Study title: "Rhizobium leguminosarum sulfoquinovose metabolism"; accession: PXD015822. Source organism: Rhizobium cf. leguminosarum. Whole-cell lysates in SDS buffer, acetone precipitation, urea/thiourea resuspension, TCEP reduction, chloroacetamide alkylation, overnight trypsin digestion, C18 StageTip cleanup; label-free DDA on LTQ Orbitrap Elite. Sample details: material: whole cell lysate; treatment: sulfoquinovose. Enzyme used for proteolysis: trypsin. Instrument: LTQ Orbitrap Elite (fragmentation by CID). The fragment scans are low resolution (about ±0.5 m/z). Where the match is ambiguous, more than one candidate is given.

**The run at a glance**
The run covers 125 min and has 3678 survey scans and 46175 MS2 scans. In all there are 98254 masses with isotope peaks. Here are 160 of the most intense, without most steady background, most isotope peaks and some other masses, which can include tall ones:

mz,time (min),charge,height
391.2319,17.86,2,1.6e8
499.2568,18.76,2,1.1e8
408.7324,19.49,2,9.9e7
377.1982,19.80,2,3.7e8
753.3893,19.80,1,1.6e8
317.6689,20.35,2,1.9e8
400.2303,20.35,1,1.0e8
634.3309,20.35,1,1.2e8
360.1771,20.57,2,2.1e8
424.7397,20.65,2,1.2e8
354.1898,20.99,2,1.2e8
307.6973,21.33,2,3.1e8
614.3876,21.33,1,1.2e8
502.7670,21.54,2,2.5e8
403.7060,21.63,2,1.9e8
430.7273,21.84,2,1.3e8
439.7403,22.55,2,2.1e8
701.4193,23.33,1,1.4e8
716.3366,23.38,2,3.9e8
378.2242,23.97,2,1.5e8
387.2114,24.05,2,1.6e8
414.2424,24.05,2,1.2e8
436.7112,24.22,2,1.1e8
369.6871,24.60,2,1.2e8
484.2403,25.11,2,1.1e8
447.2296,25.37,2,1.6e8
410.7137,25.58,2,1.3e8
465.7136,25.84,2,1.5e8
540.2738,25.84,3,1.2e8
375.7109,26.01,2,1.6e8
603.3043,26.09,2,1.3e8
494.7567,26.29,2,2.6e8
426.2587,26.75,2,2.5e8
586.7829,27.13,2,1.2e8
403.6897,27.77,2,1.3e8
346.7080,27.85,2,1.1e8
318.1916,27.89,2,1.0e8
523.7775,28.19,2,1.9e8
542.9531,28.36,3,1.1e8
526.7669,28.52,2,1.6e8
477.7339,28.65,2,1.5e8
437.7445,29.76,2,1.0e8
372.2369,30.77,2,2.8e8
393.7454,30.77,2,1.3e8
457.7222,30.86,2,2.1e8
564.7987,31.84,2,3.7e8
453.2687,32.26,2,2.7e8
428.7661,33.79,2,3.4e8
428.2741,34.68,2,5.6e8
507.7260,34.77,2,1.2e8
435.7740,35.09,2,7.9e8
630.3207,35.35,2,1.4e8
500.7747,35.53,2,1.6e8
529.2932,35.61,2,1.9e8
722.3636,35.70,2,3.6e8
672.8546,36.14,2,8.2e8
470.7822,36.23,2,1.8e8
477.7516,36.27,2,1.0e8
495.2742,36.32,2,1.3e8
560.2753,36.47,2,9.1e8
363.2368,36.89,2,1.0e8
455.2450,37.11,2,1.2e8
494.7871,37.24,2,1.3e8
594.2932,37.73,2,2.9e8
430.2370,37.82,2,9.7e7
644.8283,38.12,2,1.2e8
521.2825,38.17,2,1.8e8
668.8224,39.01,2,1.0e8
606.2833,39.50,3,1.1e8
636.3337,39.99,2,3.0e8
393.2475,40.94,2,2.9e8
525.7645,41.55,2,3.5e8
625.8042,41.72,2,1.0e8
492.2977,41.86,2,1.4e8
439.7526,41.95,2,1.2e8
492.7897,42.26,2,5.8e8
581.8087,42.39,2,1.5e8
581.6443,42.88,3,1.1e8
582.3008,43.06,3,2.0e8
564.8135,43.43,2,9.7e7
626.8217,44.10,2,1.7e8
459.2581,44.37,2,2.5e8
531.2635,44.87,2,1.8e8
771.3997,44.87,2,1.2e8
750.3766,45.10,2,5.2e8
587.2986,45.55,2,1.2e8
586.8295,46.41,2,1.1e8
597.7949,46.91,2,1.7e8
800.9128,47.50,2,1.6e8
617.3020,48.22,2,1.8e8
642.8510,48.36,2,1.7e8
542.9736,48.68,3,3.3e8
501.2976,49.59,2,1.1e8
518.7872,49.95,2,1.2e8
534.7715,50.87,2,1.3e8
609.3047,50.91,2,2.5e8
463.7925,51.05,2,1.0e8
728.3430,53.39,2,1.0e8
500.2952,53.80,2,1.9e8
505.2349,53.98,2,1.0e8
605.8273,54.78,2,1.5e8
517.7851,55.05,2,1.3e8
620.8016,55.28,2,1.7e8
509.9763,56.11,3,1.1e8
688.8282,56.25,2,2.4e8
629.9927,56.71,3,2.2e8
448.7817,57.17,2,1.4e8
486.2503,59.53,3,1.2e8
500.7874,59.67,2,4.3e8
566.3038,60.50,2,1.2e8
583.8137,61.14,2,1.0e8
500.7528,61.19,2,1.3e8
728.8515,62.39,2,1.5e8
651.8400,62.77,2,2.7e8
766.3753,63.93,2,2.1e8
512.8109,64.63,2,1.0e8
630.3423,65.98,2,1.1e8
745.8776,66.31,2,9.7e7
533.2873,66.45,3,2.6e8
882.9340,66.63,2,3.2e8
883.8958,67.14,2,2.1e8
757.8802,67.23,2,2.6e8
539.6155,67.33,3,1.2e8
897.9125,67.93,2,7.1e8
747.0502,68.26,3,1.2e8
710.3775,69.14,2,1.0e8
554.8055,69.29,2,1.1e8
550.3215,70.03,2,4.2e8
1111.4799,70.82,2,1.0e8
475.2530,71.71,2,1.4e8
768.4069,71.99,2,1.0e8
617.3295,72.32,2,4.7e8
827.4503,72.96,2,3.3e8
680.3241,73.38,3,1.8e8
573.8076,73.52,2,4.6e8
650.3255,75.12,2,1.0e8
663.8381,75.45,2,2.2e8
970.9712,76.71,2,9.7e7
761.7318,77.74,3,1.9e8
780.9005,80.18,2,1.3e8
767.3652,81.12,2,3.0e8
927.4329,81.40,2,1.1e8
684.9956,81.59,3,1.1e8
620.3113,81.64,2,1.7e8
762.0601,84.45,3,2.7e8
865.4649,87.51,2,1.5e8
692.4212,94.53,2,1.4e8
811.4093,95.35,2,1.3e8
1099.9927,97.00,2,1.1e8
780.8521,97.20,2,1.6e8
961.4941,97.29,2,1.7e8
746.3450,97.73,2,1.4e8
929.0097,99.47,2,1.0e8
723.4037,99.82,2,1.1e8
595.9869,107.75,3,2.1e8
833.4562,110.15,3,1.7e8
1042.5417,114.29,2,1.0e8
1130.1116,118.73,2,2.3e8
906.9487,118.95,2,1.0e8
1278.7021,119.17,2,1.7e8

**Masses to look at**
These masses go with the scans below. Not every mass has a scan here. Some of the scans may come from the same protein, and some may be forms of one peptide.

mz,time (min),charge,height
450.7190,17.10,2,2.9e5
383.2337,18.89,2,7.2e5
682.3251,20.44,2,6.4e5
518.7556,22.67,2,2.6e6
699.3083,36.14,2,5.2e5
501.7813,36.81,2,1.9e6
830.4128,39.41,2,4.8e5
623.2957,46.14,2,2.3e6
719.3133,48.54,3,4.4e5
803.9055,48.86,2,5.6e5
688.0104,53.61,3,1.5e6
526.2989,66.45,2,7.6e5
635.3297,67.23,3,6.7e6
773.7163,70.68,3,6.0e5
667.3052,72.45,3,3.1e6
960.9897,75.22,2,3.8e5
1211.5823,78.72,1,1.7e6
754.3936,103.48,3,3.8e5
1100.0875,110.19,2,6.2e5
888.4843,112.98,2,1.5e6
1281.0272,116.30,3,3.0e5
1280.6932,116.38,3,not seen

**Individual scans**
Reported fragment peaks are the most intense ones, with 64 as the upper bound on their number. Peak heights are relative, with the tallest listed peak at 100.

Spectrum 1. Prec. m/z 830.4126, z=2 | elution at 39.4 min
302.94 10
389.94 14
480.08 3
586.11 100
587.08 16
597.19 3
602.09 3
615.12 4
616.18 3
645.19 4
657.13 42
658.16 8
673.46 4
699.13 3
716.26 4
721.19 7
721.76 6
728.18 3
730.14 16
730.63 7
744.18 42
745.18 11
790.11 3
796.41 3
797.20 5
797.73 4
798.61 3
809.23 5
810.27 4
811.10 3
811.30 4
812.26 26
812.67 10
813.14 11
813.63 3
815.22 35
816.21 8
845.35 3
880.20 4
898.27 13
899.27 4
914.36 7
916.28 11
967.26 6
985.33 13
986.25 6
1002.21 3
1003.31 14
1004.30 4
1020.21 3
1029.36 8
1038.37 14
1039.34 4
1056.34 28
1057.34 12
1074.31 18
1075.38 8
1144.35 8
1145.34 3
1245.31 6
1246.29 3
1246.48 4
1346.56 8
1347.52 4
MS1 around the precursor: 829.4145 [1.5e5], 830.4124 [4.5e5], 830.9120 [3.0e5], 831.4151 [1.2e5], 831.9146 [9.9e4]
Match: TVLTTDDVASAPADQR
Reliability: confident
Other possibilities: none found
Protein: Dihydroxyacetone kinase (A4U53_06970, A0A179BDT8, Rhizobium leguminosarum)
Peak assignments: 586.11 (y5), 657.13 (y6), 744.18 (y7), 815.22 (y8), 1056.34 (b11-H2O), 1074.31 (b11), 730.14 (y14++), 587.08 (y5 13C), 1003.31 (b10), 985.33 (b10-H2O), 898.27 (b9-H2O), 1057.34 (b11-H2O 13C), 916.28 (b9), 745.18 (y7 13C), 302.94 (y2), 816.21 (y8 13C), 1029.36 (y10), 658.16 (y6 13C), 1144.35 (y11), 1075.38 (b11 13C), 1346.56 (y13), 914.36 (y9), 1245.31 (y12), 986.25 (b10-H2O 13C), 797.20 (y8-H2O), 1347.52 (y13 13C), 899.27 (b9-H2O 13C), 1004.30 (b10 13C), 845.35 (b8), 1246.29 (y12 13C), 728.18 (b7-H2O), 1145.34 (y11 13C)

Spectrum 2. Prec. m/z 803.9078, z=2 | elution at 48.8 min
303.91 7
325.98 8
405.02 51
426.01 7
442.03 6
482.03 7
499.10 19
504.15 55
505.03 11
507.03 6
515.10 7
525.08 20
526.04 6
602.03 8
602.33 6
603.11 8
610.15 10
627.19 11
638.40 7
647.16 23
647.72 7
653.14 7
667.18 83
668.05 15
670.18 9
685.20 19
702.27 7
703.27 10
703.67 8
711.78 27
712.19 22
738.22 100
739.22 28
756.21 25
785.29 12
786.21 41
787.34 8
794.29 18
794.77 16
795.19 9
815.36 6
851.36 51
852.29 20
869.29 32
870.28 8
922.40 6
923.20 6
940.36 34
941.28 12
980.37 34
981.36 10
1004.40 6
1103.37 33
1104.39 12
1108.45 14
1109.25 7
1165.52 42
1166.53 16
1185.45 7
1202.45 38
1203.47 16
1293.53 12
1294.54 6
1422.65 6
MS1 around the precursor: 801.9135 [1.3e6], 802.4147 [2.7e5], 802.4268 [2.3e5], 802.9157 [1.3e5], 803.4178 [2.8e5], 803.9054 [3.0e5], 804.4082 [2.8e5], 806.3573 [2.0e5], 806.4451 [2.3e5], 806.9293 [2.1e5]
Match: AIEQGQEIAYVTER
Reliability: confident
Other possibilities: none found
Protein: Acetate CoA-transferase YdiF (HLI17_31310, A0A7Y2RBC5, Rhizobium laguerreae)
Peak assignments: 738.22 (y6), 667.18 (y5), 504.15 (y4), 405.02 (y3), 851.36 (y7), 1165.52 (y10), 1202.45 (b11), 940.36 (b9), 980.37 (y8), 1103.37 (b10), 869.29 (b8), 711.78 (y12++), 756.21 (b7), 647.16 (y11++), 499.10 (b5), 1166.53 (y10 13C), 1203.47 (b11 13C), 794.77 (precursor-H2O++), 668.05 (y5 13C), 1108.45 (y9), 1293.53 (y11), 1104.39 (b10 13C), 941.28 (b9 13C), 505.03 (y4 13C), 627.19 (b6), 981.36 (y8 13C), 610.15 (b6-NH3), 870.28 (b8 13C), 1185.45 (b11-NH3), 482.03 (b5-NH3), 426.01 (y7++), 303.91 (y2), 1109.25 (y9 13C), 1422.65 (y12), 442.03 (b4), 923.20 (b9-NH3), 922.40 (b9-H2O), 1294.54 (y11 13C)

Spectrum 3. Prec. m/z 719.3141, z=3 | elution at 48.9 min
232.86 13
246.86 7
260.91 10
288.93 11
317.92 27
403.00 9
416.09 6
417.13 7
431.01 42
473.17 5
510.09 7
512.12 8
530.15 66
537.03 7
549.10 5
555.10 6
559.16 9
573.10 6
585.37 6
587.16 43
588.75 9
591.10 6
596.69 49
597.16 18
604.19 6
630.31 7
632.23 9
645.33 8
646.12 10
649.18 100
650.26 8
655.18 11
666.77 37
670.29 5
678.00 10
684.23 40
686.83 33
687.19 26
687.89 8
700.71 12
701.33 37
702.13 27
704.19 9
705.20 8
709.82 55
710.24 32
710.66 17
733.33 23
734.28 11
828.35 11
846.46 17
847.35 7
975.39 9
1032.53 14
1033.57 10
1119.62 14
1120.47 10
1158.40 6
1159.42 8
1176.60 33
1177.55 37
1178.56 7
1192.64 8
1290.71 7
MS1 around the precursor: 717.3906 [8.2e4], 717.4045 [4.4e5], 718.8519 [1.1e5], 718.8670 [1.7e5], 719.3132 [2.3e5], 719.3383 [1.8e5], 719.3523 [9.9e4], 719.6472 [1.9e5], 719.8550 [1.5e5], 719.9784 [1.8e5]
Match: none found

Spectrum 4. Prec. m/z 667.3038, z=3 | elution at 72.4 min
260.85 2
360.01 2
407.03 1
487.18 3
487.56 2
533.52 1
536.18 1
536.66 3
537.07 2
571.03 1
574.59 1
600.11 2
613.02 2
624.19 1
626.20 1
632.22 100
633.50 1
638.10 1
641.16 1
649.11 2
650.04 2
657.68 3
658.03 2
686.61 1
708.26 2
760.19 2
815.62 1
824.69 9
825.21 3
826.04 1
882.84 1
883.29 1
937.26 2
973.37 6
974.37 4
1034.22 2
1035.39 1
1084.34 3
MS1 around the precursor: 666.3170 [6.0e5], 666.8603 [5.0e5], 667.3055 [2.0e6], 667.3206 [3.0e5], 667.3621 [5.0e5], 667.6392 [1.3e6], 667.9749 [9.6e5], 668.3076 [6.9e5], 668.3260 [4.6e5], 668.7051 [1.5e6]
Match: unknown

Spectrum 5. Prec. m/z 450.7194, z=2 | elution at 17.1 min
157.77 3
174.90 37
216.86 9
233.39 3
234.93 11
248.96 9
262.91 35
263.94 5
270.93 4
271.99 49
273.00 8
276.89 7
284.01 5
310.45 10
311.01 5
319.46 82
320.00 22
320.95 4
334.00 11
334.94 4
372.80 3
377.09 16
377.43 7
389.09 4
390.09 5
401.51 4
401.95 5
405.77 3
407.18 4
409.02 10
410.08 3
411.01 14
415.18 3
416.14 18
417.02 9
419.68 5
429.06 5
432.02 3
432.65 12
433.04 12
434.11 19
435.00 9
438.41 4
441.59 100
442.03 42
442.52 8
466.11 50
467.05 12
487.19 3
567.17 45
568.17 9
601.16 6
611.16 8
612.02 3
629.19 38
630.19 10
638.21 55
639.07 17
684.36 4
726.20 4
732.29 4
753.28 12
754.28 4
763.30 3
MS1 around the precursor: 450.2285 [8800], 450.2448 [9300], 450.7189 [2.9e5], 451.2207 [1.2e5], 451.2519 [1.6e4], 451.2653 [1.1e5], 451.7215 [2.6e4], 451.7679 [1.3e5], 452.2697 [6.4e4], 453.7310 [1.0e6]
Match: FDATGHPR
Reliability: confident
Other possibilities: none found
Protein: Acetate CoA-transferase YdiF (HLI17_31310, A0A7Y2RBC5, Rhizobium laguerreae)
Peak assignments: 441.59 (precursor-H2O++), 319.46 (y6++), 638.21 (y6), 466.11 (y4), 271.99 (y2), 567.17 (y5), 629.19 (b6), 174.90 (y1), 262.91 (b2), 639.07 (y6 13C), 377.09 (y7++), 753.28 (y7), 467.05 (y4 13C), 234.93 (a2), 334.00 (b3), 409.02 (y3), 630.19 (b6 13C), 568.17 (y5 13C), 611.16 (b6-H2O), 601.16 (a6), 284.01 (y5++), 754.28 (y7 13C), 726.20 (b7), 612.02 (b6-H2O 13C), 410.08 (y3 13C)

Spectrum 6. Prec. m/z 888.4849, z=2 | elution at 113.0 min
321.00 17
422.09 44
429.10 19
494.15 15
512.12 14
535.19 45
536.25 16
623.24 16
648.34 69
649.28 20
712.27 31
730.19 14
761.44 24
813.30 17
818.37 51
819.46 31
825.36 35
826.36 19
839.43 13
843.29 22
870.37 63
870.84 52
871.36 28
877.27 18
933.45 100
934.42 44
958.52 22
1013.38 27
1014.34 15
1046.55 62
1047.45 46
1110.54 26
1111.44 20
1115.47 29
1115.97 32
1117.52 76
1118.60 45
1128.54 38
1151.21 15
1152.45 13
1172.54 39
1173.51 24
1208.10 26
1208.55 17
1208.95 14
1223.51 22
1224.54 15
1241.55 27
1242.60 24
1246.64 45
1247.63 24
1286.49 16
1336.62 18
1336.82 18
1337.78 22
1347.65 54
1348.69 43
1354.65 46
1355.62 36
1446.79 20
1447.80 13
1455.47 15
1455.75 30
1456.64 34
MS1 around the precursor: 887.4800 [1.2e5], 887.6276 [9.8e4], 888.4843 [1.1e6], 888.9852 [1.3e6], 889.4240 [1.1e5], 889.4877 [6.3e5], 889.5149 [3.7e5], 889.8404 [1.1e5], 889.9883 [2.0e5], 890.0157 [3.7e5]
Match: ESIVTEALDGLLLTSSK
Reliability: confident
Other possibilities: none found
Protein: DAK2 domain-containing protein (HLI17_13610, A0A7Y2W5J2, Rhizobium laguerreae)
Peak assignments: 933.45 (y9), 1117.52 (y11), 648.34 (y6), 1046.55 (y10), 1347.65 (y13), 818.37 (y8), 1354.65 (b13), 1047.45 (y10 13C), 535.19 (y5), 1118.60 (y11 13C), 1246.64 (y12), 934.42 (y9 13C), 422.09 (y4), 1348.69 (y13 13C), 1128.54 (b11), 1355.62 (b13 13C), 825.36 (b8-H2O), 1456.64 (b14 13C), 712.27 (b7-H2O), 819.46 (y8 13C), 1455.75 (b14), 1241.55 (b12), 1110.54 (b11-H2O), 1247.63 (y12 13C), 1242.60 (b12 13C), 761.44 (y7), 843.29 (b8), 958.52 (b9), 1223.51 (b12-H2O), 1446.79 (y14), 649.28 (y6 13C), 1111.44 (b11-H2O 13C), 429.10 (b4), 826.36 (b8-H2O 13C), 1336.62 (b13-H2O), 321.00 (y3), 536.25 (y5 13C), 1224.54 (b12-H2O 13C), 730.19 (b7), 512.12 (b5-H2O), 1447.80 (y14 13C)

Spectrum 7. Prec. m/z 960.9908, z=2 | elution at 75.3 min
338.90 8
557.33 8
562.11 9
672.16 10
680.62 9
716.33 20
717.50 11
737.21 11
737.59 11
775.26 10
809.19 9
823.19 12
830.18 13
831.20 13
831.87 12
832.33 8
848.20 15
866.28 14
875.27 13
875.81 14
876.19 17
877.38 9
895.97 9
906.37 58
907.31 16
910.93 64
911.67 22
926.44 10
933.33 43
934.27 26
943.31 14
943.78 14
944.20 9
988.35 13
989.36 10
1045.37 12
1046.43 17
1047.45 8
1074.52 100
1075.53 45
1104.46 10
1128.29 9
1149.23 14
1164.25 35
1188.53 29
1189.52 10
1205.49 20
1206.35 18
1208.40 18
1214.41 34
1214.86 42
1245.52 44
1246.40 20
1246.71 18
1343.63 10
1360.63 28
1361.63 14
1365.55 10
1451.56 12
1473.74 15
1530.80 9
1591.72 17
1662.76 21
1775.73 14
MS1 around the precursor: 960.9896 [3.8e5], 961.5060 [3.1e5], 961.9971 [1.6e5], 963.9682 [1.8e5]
Match: AVVTVSSSSGLGC(+57.02)PDLMLK
Reliability: fairly confident
Other possibilities: none found
Protein: Acetate CoA-transferase YdiF (HLI17_31310, A0A7Y2RBC5, Rhizobium laguerreae)
Peak assignments: 933.33 (y8), 934.27 (y8 13C), 716.33 (y6), 1205.49 (b13), 1206.35 (b13 13C), 1046.43 (y9), 875.81 (y17++), 988.35 (b11), 875.27 (b10), 1451.56 (y14), 1045.37 (b12), 717.50 (y6 13C), 989.36 (b11 13C), 1530.80 (b16), 557.33 (b6), 1047.45 (y9 13C)

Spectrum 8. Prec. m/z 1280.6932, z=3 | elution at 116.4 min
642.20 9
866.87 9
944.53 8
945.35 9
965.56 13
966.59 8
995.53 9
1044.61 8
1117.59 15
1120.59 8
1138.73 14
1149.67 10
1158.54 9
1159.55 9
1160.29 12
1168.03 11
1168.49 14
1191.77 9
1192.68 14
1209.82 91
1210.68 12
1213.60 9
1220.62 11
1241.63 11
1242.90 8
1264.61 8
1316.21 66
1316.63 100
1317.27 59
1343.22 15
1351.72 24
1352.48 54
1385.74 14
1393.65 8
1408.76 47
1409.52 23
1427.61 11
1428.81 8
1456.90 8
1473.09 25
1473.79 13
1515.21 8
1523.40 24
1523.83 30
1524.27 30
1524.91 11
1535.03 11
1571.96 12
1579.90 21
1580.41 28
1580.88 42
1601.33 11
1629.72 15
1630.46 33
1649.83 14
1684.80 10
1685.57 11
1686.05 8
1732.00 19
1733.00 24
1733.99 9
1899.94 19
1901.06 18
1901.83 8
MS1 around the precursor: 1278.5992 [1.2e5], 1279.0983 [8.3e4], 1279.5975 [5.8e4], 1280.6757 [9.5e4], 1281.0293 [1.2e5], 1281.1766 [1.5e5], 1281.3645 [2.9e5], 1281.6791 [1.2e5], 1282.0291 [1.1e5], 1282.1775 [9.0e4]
Match: LTPDGVVLTEIAPGVDLQSHILDQSEFPLIVAPDLK
Reliability: fairly confident
Other possibilities: none found
Protein: Acetate CoA-transferase YdiF (HLI17_31310, A0A7Y2RBC5, Rhizobium laguerreae)
Peak assignments: 1316.63 (y24++), 1209.82 (b12), 1408.76 (y26++), 1473.09 (y27++), 1351.72 (y25++), 1523.40 (y28++), 1579.90 (y29++), 1629.72 (y30++), 1192.68 (b23++), 1138.73 (b11), 1649.83 (b31++), 965.56 (y9), 1571.96 (y14), 1210.68 (b12 13C), 1241.63 (y11), 1684.80 (y15 or b32++), 642.20 (y6), 944.53 (b19-H2O++), 1120.59 (b11-H2O), 966.59 (y9 13C), 1456.90 (y13), 1242.90 (y35+++)

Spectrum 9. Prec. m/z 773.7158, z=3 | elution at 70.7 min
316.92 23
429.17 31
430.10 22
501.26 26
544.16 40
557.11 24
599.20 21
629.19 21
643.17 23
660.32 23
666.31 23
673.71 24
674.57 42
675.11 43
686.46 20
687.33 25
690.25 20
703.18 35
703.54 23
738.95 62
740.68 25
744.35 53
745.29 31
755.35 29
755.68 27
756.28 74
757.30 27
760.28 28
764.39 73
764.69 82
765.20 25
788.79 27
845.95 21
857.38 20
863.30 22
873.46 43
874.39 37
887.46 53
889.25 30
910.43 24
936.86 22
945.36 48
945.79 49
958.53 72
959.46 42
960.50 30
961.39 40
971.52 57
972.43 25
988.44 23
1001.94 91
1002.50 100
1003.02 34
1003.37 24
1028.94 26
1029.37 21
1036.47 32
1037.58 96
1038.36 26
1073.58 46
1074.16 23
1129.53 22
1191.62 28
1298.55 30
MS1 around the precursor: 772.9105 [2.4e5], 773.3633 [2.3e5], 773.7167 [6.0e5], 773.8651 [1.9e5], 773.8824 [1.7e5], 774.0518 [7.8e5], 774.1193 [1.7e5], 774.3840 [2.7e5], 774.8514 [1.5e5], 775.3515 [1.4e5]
Match: GNLTYEHEGAYLGGLDQALAAR
Reliability: confident
Other possibilities: none found
Protein: Acetate CoA-transferase YdiF (HLI17_31310, A0A7Y2RBC5, Rhizobium laguerreae)
Peak assignments: 1037.58 (b20++), 1001.94 (b19++), 971.52 (y10), 744.35 (y7), 945.79 (b18++), 675.11 (b12++), 703.18 (b13++), 745.29 (y7 13C), 788.79 (b15++), 501.26 (y5), 972.43 (y10 13C), 660.32 (b6-H2O or y13++), 629.19 (y6), 845.95 (b16++), 857.38 (y8)

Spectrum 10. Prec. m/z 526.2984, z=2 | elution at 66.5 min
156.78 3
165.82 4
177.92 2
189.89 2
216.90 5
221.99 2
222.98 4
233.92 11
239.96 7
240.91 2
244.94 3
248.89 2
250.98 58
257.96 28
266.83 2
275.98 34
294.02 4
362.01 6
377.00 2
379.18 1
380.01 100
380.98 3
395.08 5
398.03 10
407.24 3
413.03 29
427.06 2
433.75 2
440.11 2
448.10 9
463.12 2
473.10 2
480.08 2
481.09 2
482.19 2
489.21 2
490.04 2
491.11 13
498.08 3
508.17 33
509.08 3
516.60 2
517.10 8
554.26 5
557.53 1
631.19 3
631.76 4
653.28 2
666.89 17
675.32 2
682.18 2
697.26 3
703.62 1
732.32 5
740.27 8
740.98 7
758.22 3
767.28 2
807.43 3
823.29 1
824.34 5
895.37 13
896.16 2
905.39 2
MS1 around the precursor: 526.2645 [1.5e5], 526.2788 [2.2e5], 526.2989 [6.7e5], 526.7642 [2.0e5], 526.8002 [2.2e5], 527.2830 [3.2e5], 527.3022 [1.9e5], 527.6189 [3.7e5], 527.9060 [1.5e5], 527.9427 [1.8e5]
Match: GVAGNVFIFK
Reliability: confident
Other possibilities: none found
Protein: Dihydroxyacetone kinase (A4U53_06970, A0A179BDT8, Rhizobium leguminosarum)
Peak assignments: 275.98 (y2-H2O), 413.03 (y7++), 895.37 (y8), 448.10 (y8++), 740.27 (b8-H2O), 824.34 (y7), 554.26 (y4), 294.02 (y2), 807.43 (y7-NH3), 407.24 (y3), 498.08 (b6), 758.22 (b8), 481.09 (b6-NH3)

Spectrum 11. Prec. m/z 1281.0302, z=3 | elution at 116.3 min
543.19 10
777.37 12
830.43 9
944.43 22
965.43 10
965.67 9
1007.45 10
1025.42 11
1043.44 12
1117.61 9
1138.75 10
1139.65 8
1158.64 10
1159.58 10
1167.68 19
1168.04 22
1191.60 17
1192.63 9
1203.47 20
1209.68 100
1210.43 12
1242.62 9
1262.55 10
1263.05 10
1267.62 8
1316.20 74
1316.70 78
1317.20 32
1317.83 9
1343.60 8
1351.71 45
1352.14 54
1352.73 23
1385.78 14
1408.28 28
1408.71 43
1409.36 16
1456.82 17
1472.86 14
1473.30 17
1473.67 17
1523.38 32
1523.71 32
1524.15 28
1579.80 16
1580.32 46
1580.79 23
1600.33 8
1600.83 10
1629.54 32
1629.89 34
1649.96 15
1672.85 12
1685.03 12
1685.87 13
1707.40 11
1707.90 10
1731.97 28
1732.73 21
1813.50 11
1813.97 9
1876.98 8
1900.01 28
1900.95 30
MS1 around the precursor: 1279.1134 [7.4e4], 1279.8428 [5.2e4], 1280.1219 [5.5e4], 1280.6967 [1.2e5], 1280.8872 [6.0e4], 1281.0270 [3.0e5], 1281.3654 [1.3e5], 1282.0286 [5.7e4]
Match: LTPDGVVLTEIAPGVDLQSHILDQSEFPLIVAPDLK isolated at M+1
Reliability: leaning
Other possibilities: LTPDGVVLTEIAPGVDLQ(+0.98)SHILDQSEFPLIVAPDLK (doubtful)
The 1 Da shift has two readings: isotope or deamidation.
Protein: Acetate CoA-transferase YdiF (HLI17_31310, A0A7Y2RBC5, Rhizobium laguerreae)
Peak assignments under the best match: 1209.68 (b12), 1316.70 (y24++), 1352.14 (y25++), 1580.32 (y29++), 1408.71 (y26++), 1523.71 (y28++), 1629.54 (y30++), 1191.60 (b12-H2O), 1456.82 (y13), 1472.86 (y27++), 777.37 (b8-H2O), 1685.03 (y15 or b32++), 1672.85 (b17-H2O), 1025.42 (b10), 1813.50 (y34++), 1707.40 (y32++), 1138.75 (b11 or y32+++), 1007.45 (b10-H2O), 965.43 (y9), 543.19 (y5), 1267.62 (y23++), 1600.33 (b30++)

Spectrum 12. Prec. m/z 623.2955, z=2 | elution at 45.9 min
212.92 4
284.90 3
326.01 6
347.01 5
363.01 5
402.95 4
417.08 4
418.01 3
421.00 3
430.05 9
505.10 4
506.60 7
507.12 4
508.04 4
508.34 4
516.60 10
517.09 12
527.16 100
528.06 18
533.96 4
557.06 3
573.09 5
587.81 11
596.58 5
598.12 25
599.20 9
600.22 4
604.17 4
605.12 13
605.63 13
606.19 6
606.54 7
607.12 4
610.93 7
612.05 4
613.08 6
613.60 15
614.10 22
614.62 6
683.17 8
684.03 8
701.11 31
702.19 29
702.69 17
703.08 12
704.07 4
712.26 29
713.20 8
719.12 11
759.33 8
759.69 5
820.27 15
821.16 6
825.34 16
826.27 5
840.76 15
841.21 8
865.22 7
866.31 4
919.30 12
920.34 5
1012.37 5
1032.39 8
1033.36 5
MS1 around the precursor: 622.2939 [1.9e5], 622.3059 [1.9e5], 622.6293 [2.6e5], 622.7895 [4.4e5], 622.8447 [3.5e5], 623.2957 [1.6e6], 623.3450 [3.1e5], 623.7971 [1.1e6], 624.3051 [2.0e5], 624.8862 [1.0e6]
Match: MTFYGGAAVGDR isolated at M+1
Reliability: leaning
Other possibilities: none found
Protein: DAK2 domain-containing protein (HLI17_13610, A0A7Y2W5J2, Rhizobium laguerreae), if the peptide is right
Peak assignments: 613.60 (precursor-H2O++), 517.09 (y5), 865.22 (y9), 347.01 (y3), 1012.37 (y10), 866.31 (y9 13C)

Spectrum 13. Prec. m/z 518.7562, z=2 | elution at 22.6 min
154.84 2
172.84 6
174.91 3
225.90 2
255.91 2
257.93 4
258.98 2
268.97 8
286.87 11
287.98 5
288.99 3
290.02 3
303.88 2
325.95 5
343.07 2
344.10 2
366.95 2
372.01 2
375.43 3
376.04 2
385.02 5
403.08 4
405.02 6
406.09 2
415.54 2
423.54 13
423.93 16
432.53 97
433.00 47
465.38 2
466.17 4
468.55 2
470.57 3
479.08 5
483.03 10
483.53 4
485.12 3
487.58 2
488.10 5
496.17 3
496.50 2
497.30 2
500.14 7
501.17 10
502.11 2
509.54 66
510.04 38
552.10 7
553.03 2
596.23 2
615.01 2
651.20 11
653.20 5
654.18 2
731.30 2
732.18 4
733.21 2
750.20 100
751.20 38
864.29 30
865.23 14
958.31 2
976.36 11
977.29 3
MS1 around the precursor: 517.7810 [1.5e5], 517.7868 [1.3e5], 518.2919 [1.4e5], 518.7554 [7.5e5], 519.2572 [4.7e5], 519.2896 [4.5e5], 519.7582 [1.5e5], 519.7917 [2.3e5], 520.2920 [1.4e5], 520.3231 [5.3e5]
Match: none found

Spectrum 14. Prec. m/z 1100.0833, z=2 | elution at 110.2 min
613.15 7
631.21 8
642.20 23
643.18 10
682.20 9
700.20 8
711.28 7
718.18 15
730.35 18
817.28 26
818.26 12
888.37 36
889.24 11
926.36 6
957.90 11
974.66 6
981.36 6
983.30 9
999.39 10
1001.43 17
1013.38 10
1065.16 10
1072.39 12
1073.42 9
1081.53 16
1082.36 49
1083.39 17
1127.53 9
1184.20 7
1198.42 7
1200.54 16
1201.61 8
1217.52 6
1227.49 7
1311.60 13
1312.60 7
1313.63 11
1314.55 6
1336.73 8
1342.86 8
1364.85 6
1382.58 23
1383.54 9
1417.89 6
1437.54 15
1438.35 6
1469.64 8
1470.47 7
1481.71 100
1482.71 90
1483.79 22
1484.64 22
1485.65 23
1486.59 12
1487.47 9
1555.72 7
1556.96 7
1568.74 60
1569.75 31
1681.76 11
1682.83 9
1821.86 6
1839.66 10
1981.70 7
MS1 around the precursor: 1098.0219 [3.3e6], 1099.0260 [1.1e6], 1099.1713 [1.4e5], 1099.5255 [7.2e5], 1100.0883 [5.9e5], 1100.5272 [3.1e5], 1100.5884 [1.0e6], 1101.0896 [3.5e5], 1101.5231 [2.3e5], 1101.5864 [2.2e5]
Match: TMVDALSPALQALASGDVVAAAK
Reliability: confident
Other possibilities: none found
Protein: DAK2 domain-containing protein (HLI17_13610, A0A7Y2W5J2, Rhizobium laguerreae)
Peak assignments: 1481.71 (y16), 1482.71 (y16 13C), 1568.74 (y17), 888.37 (y10), 1569.75 (y17 13C), 817.28 (y9), 1382.58 (b14), 730.35 (y8), 1001.43 (y11), 1200.54 (y13), 718.18 (b7), 1311.60 (b13), 1072.39 (y12), 818.26 (y9 13C), 889.24 (y10 13C), 1313.63 (y14), 1681.76 (y18), 999.39 (b10), 1682.83 (y18 13C), 1383.54 (b14 13C), 1073.42 (y12 13C), 1127.53 (b11), 1469.64 (b15), 631.21 (b6), 1201.61 (y13 13C), 700.20 (b7-H2O), 1312.60 (b13 13C), 1470.47 (b15 13C), 1198.42 (b12), 613.15 (b6-H2O), 1821.86 (b19-H2O), 1314.55 (y14 13C), 981.36 (b10-H2O)

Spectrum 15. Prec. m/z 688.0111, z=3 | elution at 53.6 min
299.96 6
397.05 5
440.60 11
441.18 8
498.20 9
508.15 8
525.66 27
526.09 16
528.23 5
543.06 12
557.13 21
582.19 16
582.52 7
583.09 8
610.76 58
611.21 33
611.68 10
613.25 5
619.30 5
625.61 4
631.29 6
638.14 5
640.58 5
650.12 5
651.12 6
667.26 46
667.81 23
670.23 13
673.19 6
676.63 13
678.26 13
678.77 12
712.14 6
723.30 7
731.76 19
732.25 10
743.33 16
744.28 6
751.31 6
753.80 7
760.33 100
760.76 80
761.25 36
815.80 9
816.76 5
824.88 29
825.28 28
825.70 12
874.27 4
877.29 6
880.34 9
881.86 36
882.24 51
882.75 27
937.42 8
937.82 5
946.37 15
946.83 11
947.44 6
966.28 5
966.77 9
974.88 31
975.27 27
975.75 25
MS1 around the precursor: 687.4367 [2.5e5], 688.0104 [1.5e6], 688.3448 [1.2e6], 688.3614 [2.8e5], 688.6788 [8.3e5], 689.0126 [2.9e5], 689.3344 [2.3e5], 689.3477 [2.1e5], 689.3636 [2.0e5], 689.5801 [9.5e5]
Match: LGENEGELGLGIHGEPGVER
Reliability: confident
Other possibilities: none found
Protein: DAK2 domain-containing protein (HLI17_13610, A0A7Y2W5J2, Rhizobium laguerreae)
Peak assignments: 760.33 (y15++), 610.76 (y12++), 882.24 (y17++), 667.26 (y13++), 974.88 (y19++), 824.88 (y16++), 525.66 (y10++), 557.13 (y5), 731.76 (y14++), 582.19 (b6-H2O or y11++), 743.33 (y7), 946.37 (y18++), 543.06 (b5), 880.34 (y8), 744.28 (y7 13C)

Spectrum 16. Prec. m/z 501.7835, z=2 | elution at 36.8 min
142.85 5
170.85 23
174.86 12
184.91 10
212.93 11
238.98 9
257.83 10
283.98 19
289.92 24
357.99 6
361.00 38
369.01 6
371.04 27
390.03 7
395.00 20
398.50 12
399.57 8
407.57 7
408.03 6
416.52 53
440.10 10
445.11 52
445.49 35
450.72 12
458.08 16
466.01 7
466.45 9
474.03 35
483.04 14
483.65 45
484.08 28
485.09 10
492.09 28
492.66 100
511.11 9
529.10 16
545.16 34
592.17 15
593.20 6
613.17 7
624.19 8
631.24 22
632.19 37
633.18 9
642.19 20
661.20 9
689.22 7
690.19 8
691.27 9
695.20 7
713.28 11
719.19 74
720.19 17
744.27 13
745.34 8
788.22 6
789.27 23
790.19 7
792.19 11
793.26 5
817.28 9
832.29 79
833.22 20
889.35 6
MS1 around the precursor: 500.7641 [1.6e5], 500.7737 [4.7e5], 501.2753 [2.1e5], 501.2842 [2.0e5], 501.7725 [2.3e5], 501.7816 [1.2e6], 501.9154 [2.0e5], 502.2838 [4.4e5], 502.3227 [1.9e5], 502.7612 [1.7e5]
Match: AVLSSALADR
Reliability: confident
Other possibilities: none found
Protein: DAK2 domain-containing protein (HLI17_13610, A0A7Y2W5J2, Rhizobium laguerreae)
Peak assignments: 492.66 (precursor-H2O++), 832.29 (y8), 719.19 (y7), 416.52 (y8++), 361.00 (y3), 632.19 (y6), 474.03 (y4), 545.16 (y5), 371.04 (b4), 289.92 (y2), 170.85 (b2), 642.19 (b7), 833.22 (y8 13C), 283.98 (b3), 720.19 (y7 13C), 529.10 (b6), 458.08 (b5), 174.86 (y1), 713.28 (b8), 440.10 (b5-H2O), 511.11 (b6-H2O), 633.18 (y6 13C), 624.19 (b7-H2O), 407.57 (y8-H2O++), 466.01 (y9++), 695.20 (b8-H2O), 142.85 (a2)

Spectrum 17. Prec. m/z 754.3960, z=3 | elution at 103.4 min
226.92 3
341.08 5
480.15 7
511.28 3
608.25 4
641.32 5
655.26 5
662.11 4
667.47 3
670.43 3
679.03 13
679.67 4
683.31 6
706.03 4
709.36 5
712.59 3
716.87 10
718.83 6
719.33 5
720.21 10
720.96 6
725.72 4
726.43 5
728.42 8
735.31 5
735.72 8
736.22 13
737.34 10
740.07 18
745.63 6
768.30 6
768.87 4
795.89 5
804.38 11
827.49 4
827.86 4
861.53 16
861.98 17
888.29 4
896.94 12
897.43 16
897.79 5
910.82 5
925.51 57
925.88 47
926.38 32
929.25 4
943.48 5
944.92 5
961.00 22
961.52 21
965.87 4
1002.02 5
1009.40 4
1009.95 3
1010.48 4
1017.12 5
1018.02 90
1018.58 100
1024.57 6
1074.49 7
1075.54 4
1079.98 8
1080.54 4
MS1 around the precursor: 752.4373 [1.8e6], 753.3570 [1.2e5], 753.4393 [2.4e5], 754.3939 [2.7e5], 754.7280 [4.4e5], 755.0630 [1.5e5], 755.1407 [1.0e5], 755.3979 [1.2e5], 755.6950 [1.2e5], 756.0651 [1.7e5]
Match: LINAGADAVDEMLQGVLAAHPR
Reliability: fairly confident
Other possibilities: none found
Protein: Dihydroxyacetone kinase (A4U53_06970, A0A179BDT8, Rhizobium leguminosarum)
Peak assignments: 1018.02 (y20++), 925.51 (y18++), 961.00 (y19++), 897.43 (y17++), 861.53 (y16++), 679.03 (y20+++), 804.38 (y15++), 716.87 (y21+++), 480.15 (y4), 718.83 (y13++), 726.43 (b8), 655.26 (b7), 341.08 (b3), 709.36 (b8-NH3)

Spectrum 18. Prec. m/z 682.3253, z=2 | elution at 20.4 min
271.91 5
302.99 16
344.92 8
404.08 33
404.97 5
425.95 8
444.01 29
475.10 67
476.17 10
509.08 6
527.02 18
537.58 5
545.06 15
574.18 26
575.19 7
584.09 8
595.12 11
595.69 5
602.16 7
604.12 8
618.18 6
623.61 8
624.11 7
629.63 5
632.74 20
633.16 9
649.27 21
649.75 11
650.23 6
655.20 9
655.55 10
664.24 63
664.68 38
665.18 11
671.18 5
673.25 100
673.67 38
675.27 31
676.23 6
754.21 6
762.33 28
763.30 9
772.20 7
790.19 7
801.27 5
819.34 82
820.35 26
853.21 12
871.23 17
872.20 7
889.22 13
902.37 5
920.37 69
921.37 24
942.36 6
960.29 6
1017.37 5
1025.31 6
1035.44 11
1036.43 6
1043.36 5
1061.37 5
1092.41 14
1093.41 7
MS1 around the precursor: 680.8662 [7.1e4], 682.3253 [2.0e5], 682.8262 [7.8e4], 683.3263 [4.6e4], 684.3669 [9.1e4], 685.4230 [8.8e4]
Match: VGDGDTGSTVATGAR
Reliability: confident
Other possibilities: none found
Protein: DAK2 domain-containing protein (HLI17_13610, A0A7Y2W5J2, Rhizobium laguerreae)
Peak assignments: 673.25 (precursor-H2O++), 819.34 (y9), 920.37 (y10), 475.10 (y5), 404.08 (y4), 675.27 (y7), 444.01 (b5), 762.33 (y8), 574.18 (y6), 820.35 (y9 13C), 921.37 (y10 13C), 632.74 (y14++), 527.02 (b6-H2O), 871.23 (b10-H2O), 302.99 (y3), 545.06 (b6), 1092.41 (y12), 889.22 (b10), 1035.44 (y11), 476.17 (y5 13C), 763.30 (y8 13C), 604.12 (y13++), 425.95 (b5-H2O), 584.09 (b7-H2O), 772.20 (b9-H2O), 872.20 (b10-H2O 13C), 790.19 (b9), 575.19 (y6 13C), 602.16 (b7), 1093.41 (y12 13C), 1036.43 (y11 13C), 676.23 (y7 13C), 960.29 (b11), 942.36 (b11-H2O), 1043.36 (b12-H2O), 404.97 (y4 13C), 671.18 (b8-H2O), 1061.37 (b12), 801.27 (y9-H2O), 271.91 (b3), 902.37 (y10-H2O), 1017.37 (y11-H2O)

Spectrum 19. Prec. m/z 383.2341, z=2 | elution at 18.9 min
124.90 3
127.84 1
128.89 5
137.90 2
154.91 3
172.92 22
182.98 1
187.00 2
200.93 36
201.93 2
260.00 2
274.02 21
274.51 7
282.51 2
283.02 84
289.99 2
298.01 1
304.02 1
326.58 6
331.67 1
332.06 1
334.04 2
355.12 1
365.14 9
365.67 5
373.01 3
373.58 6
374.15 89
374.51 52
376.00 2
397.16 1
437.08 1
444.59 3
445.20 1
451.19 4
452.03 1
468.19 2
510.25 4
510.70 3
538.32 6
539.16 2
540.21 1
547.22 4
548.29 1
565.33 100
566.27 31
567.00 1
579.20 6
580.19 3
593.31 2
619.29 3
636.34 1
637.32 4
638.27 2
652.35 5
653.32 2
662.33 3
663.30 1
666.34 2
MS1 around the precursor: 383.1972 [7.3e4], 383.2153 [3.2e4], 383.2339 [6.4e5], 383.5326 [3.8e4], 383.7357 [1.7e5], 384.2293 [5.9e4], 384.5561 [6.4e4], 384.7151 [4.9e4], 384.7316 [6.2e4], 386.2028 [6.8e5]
Match: LSPALHK
Reliability: leaning
Other possibilities: none found
Protein: DAK2 domain-containing protein (HLI17_13610, A0A7Y2W5J2, Rhizobium laguerreae), if the peptide is right
Peak assignments: 565.33 (y5), 374.15 (precursor-H2O++), 283.02 (y5++), 200.93 (b2), 566.27 (y5 13C), 172.92 (a2), 652.35 (y6), 451.19 (y4-NH3), 619.29 (b6), 653.32 (y6 13C), 452.03 (y4-NH3 13C)

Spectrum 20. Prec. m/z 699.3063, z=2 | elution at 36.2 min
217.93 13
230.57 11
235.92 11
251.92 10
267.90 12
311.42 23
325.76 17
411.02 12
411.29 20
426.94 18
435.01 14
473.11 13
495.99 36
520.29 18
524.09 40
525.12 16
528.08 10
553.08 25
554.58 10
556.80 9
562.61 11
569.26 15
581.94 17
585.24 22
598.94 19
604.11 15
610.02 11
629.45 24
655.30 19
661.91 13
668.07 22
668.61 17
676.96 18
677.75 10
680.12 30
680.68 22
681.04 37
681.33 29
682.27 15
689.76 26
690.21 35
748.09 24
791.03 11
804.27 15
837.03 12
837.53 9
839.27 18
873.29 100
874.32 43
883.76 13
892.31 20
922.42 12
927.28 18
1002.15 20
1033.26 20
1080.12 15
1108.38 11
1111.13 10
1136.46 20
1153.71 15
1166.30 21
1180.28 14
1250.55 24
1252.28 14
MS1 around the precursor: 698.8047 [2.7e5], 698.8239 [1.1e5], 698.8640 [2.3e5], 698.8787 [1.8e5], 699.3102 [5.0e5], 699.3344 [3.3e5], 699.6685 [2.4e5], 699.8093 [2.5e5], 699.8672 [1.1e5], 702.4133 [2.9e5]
Match: no reliable match

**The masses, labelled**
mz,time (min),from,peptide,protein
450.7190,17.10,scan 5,FDATGHPR,Acetate CoA-transferase YdiF (A0A7Y2RBC5)
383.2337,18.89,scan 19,LSPALHK (uncertain),"DAK2 domain-containing protein (A0A7Y2W5J2), if the peptide is right"
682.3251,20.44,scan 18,VGDGDTGSTVATGAR,DAK2 domain-containing protein (A0A7Y2W5J2)
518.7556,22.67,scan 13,unassigned,-
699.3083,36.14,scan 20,unassigned,-
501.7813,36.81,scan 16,AVLSSALADR,DAK2 domain-containing protein (A0A7Y2W5J2)
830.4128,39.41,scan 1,TVLTTDDVASAPADQR,Dihydroxyacetone kinase (A0A179BDT8)
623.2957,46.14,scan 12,MTFYGGAAVGDR isolated at M+1 (uncertain),"DAK2 domain-containing protein (A0A7Y2W5J2), if the peptide is right"
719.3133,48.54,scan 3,unassigned,-
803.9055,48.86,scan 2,AIEQGQEIAYVTER,Acetate CoA-transferase YdiF (A0A7Y2RBC5)
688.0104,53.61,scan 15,LGENEGELGLGIHGEPGVER,DAK2 domain-containing protein (A0A7Y2W5J2)
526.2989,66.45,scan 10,GVAGNVFIFK,Dihydroxyacetone kinase (A0A179BDT8)
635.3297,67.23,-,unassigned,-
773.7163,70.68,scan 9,GNLTYEHEGAYLGGLDQALAAR,Acetate CoA-transferase YdiF (A0A7Y2RBC5)
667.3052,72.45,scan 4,unassigned,-
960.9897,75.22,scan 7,AVVTVSSSSGLGC(+57.02)PDLMLK,Acetate CoA-transferase YdiF (A0A7Y2RBC5)
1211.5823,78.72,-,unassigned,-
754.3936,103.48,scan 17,LINAGADAVDEMLQGVLAAHPR,Dihydroxyacetone kinase (A0A179BDT8)
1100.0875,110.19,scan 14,TMVDALSPALQALASGDVVAAAK,DAK2 domain-containing protein (A0A7Y2W5J2)
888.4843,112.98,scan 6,ESIVTEALDGLLLTSSK,DAK2 domain-containing protein (A0A7Y2W5J2)
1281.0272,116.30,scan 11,LTPDGVVLTEIAPGVDLQSHILDQSEFPLIVAPDLK isolated at M+1 (uncertain),Acetate CoA-transferase YdiF (A0A7Y2RBC5)
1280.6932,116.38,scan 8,LTPDGVVLTEIAPGVDLQSHILDQSEFPLIVAPDLK,Acetate CoA-transferase YdiF (A0A7Y2RBC5)

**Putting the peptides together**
- Scans 1, 10 and 17: 3 peptides of Dihydroxyacetone kinase (A4U53_06970, A0A179BDT8, Rhizobium leguminosarum). These scans cover residues 6-27, 133-148 and 153-162 of its 334 residues.
- Scans 2, 5, 7, 8, 9 and 11: 5 peptides of Acetate CoA-transferase YdiF (HLI17_31310, A0A7Y2RBC5, Rhizobium laguerreae). These scans cover residues 18-36, 42-49, 191-212, 454-467 and 472-507 of its 537 residues.
- Scans 6, 14, 15, 16 and 18: 5 peptides of DAK2 domain-containing protein (HLI17_13610, A0A7Y2W5J2, Rhizobium laguerreae). These scans cover residues 9-25, 206-225, 273-282, 384-398 and 475-497 of its 547 residues. Scans 12 and 19 may belong here too.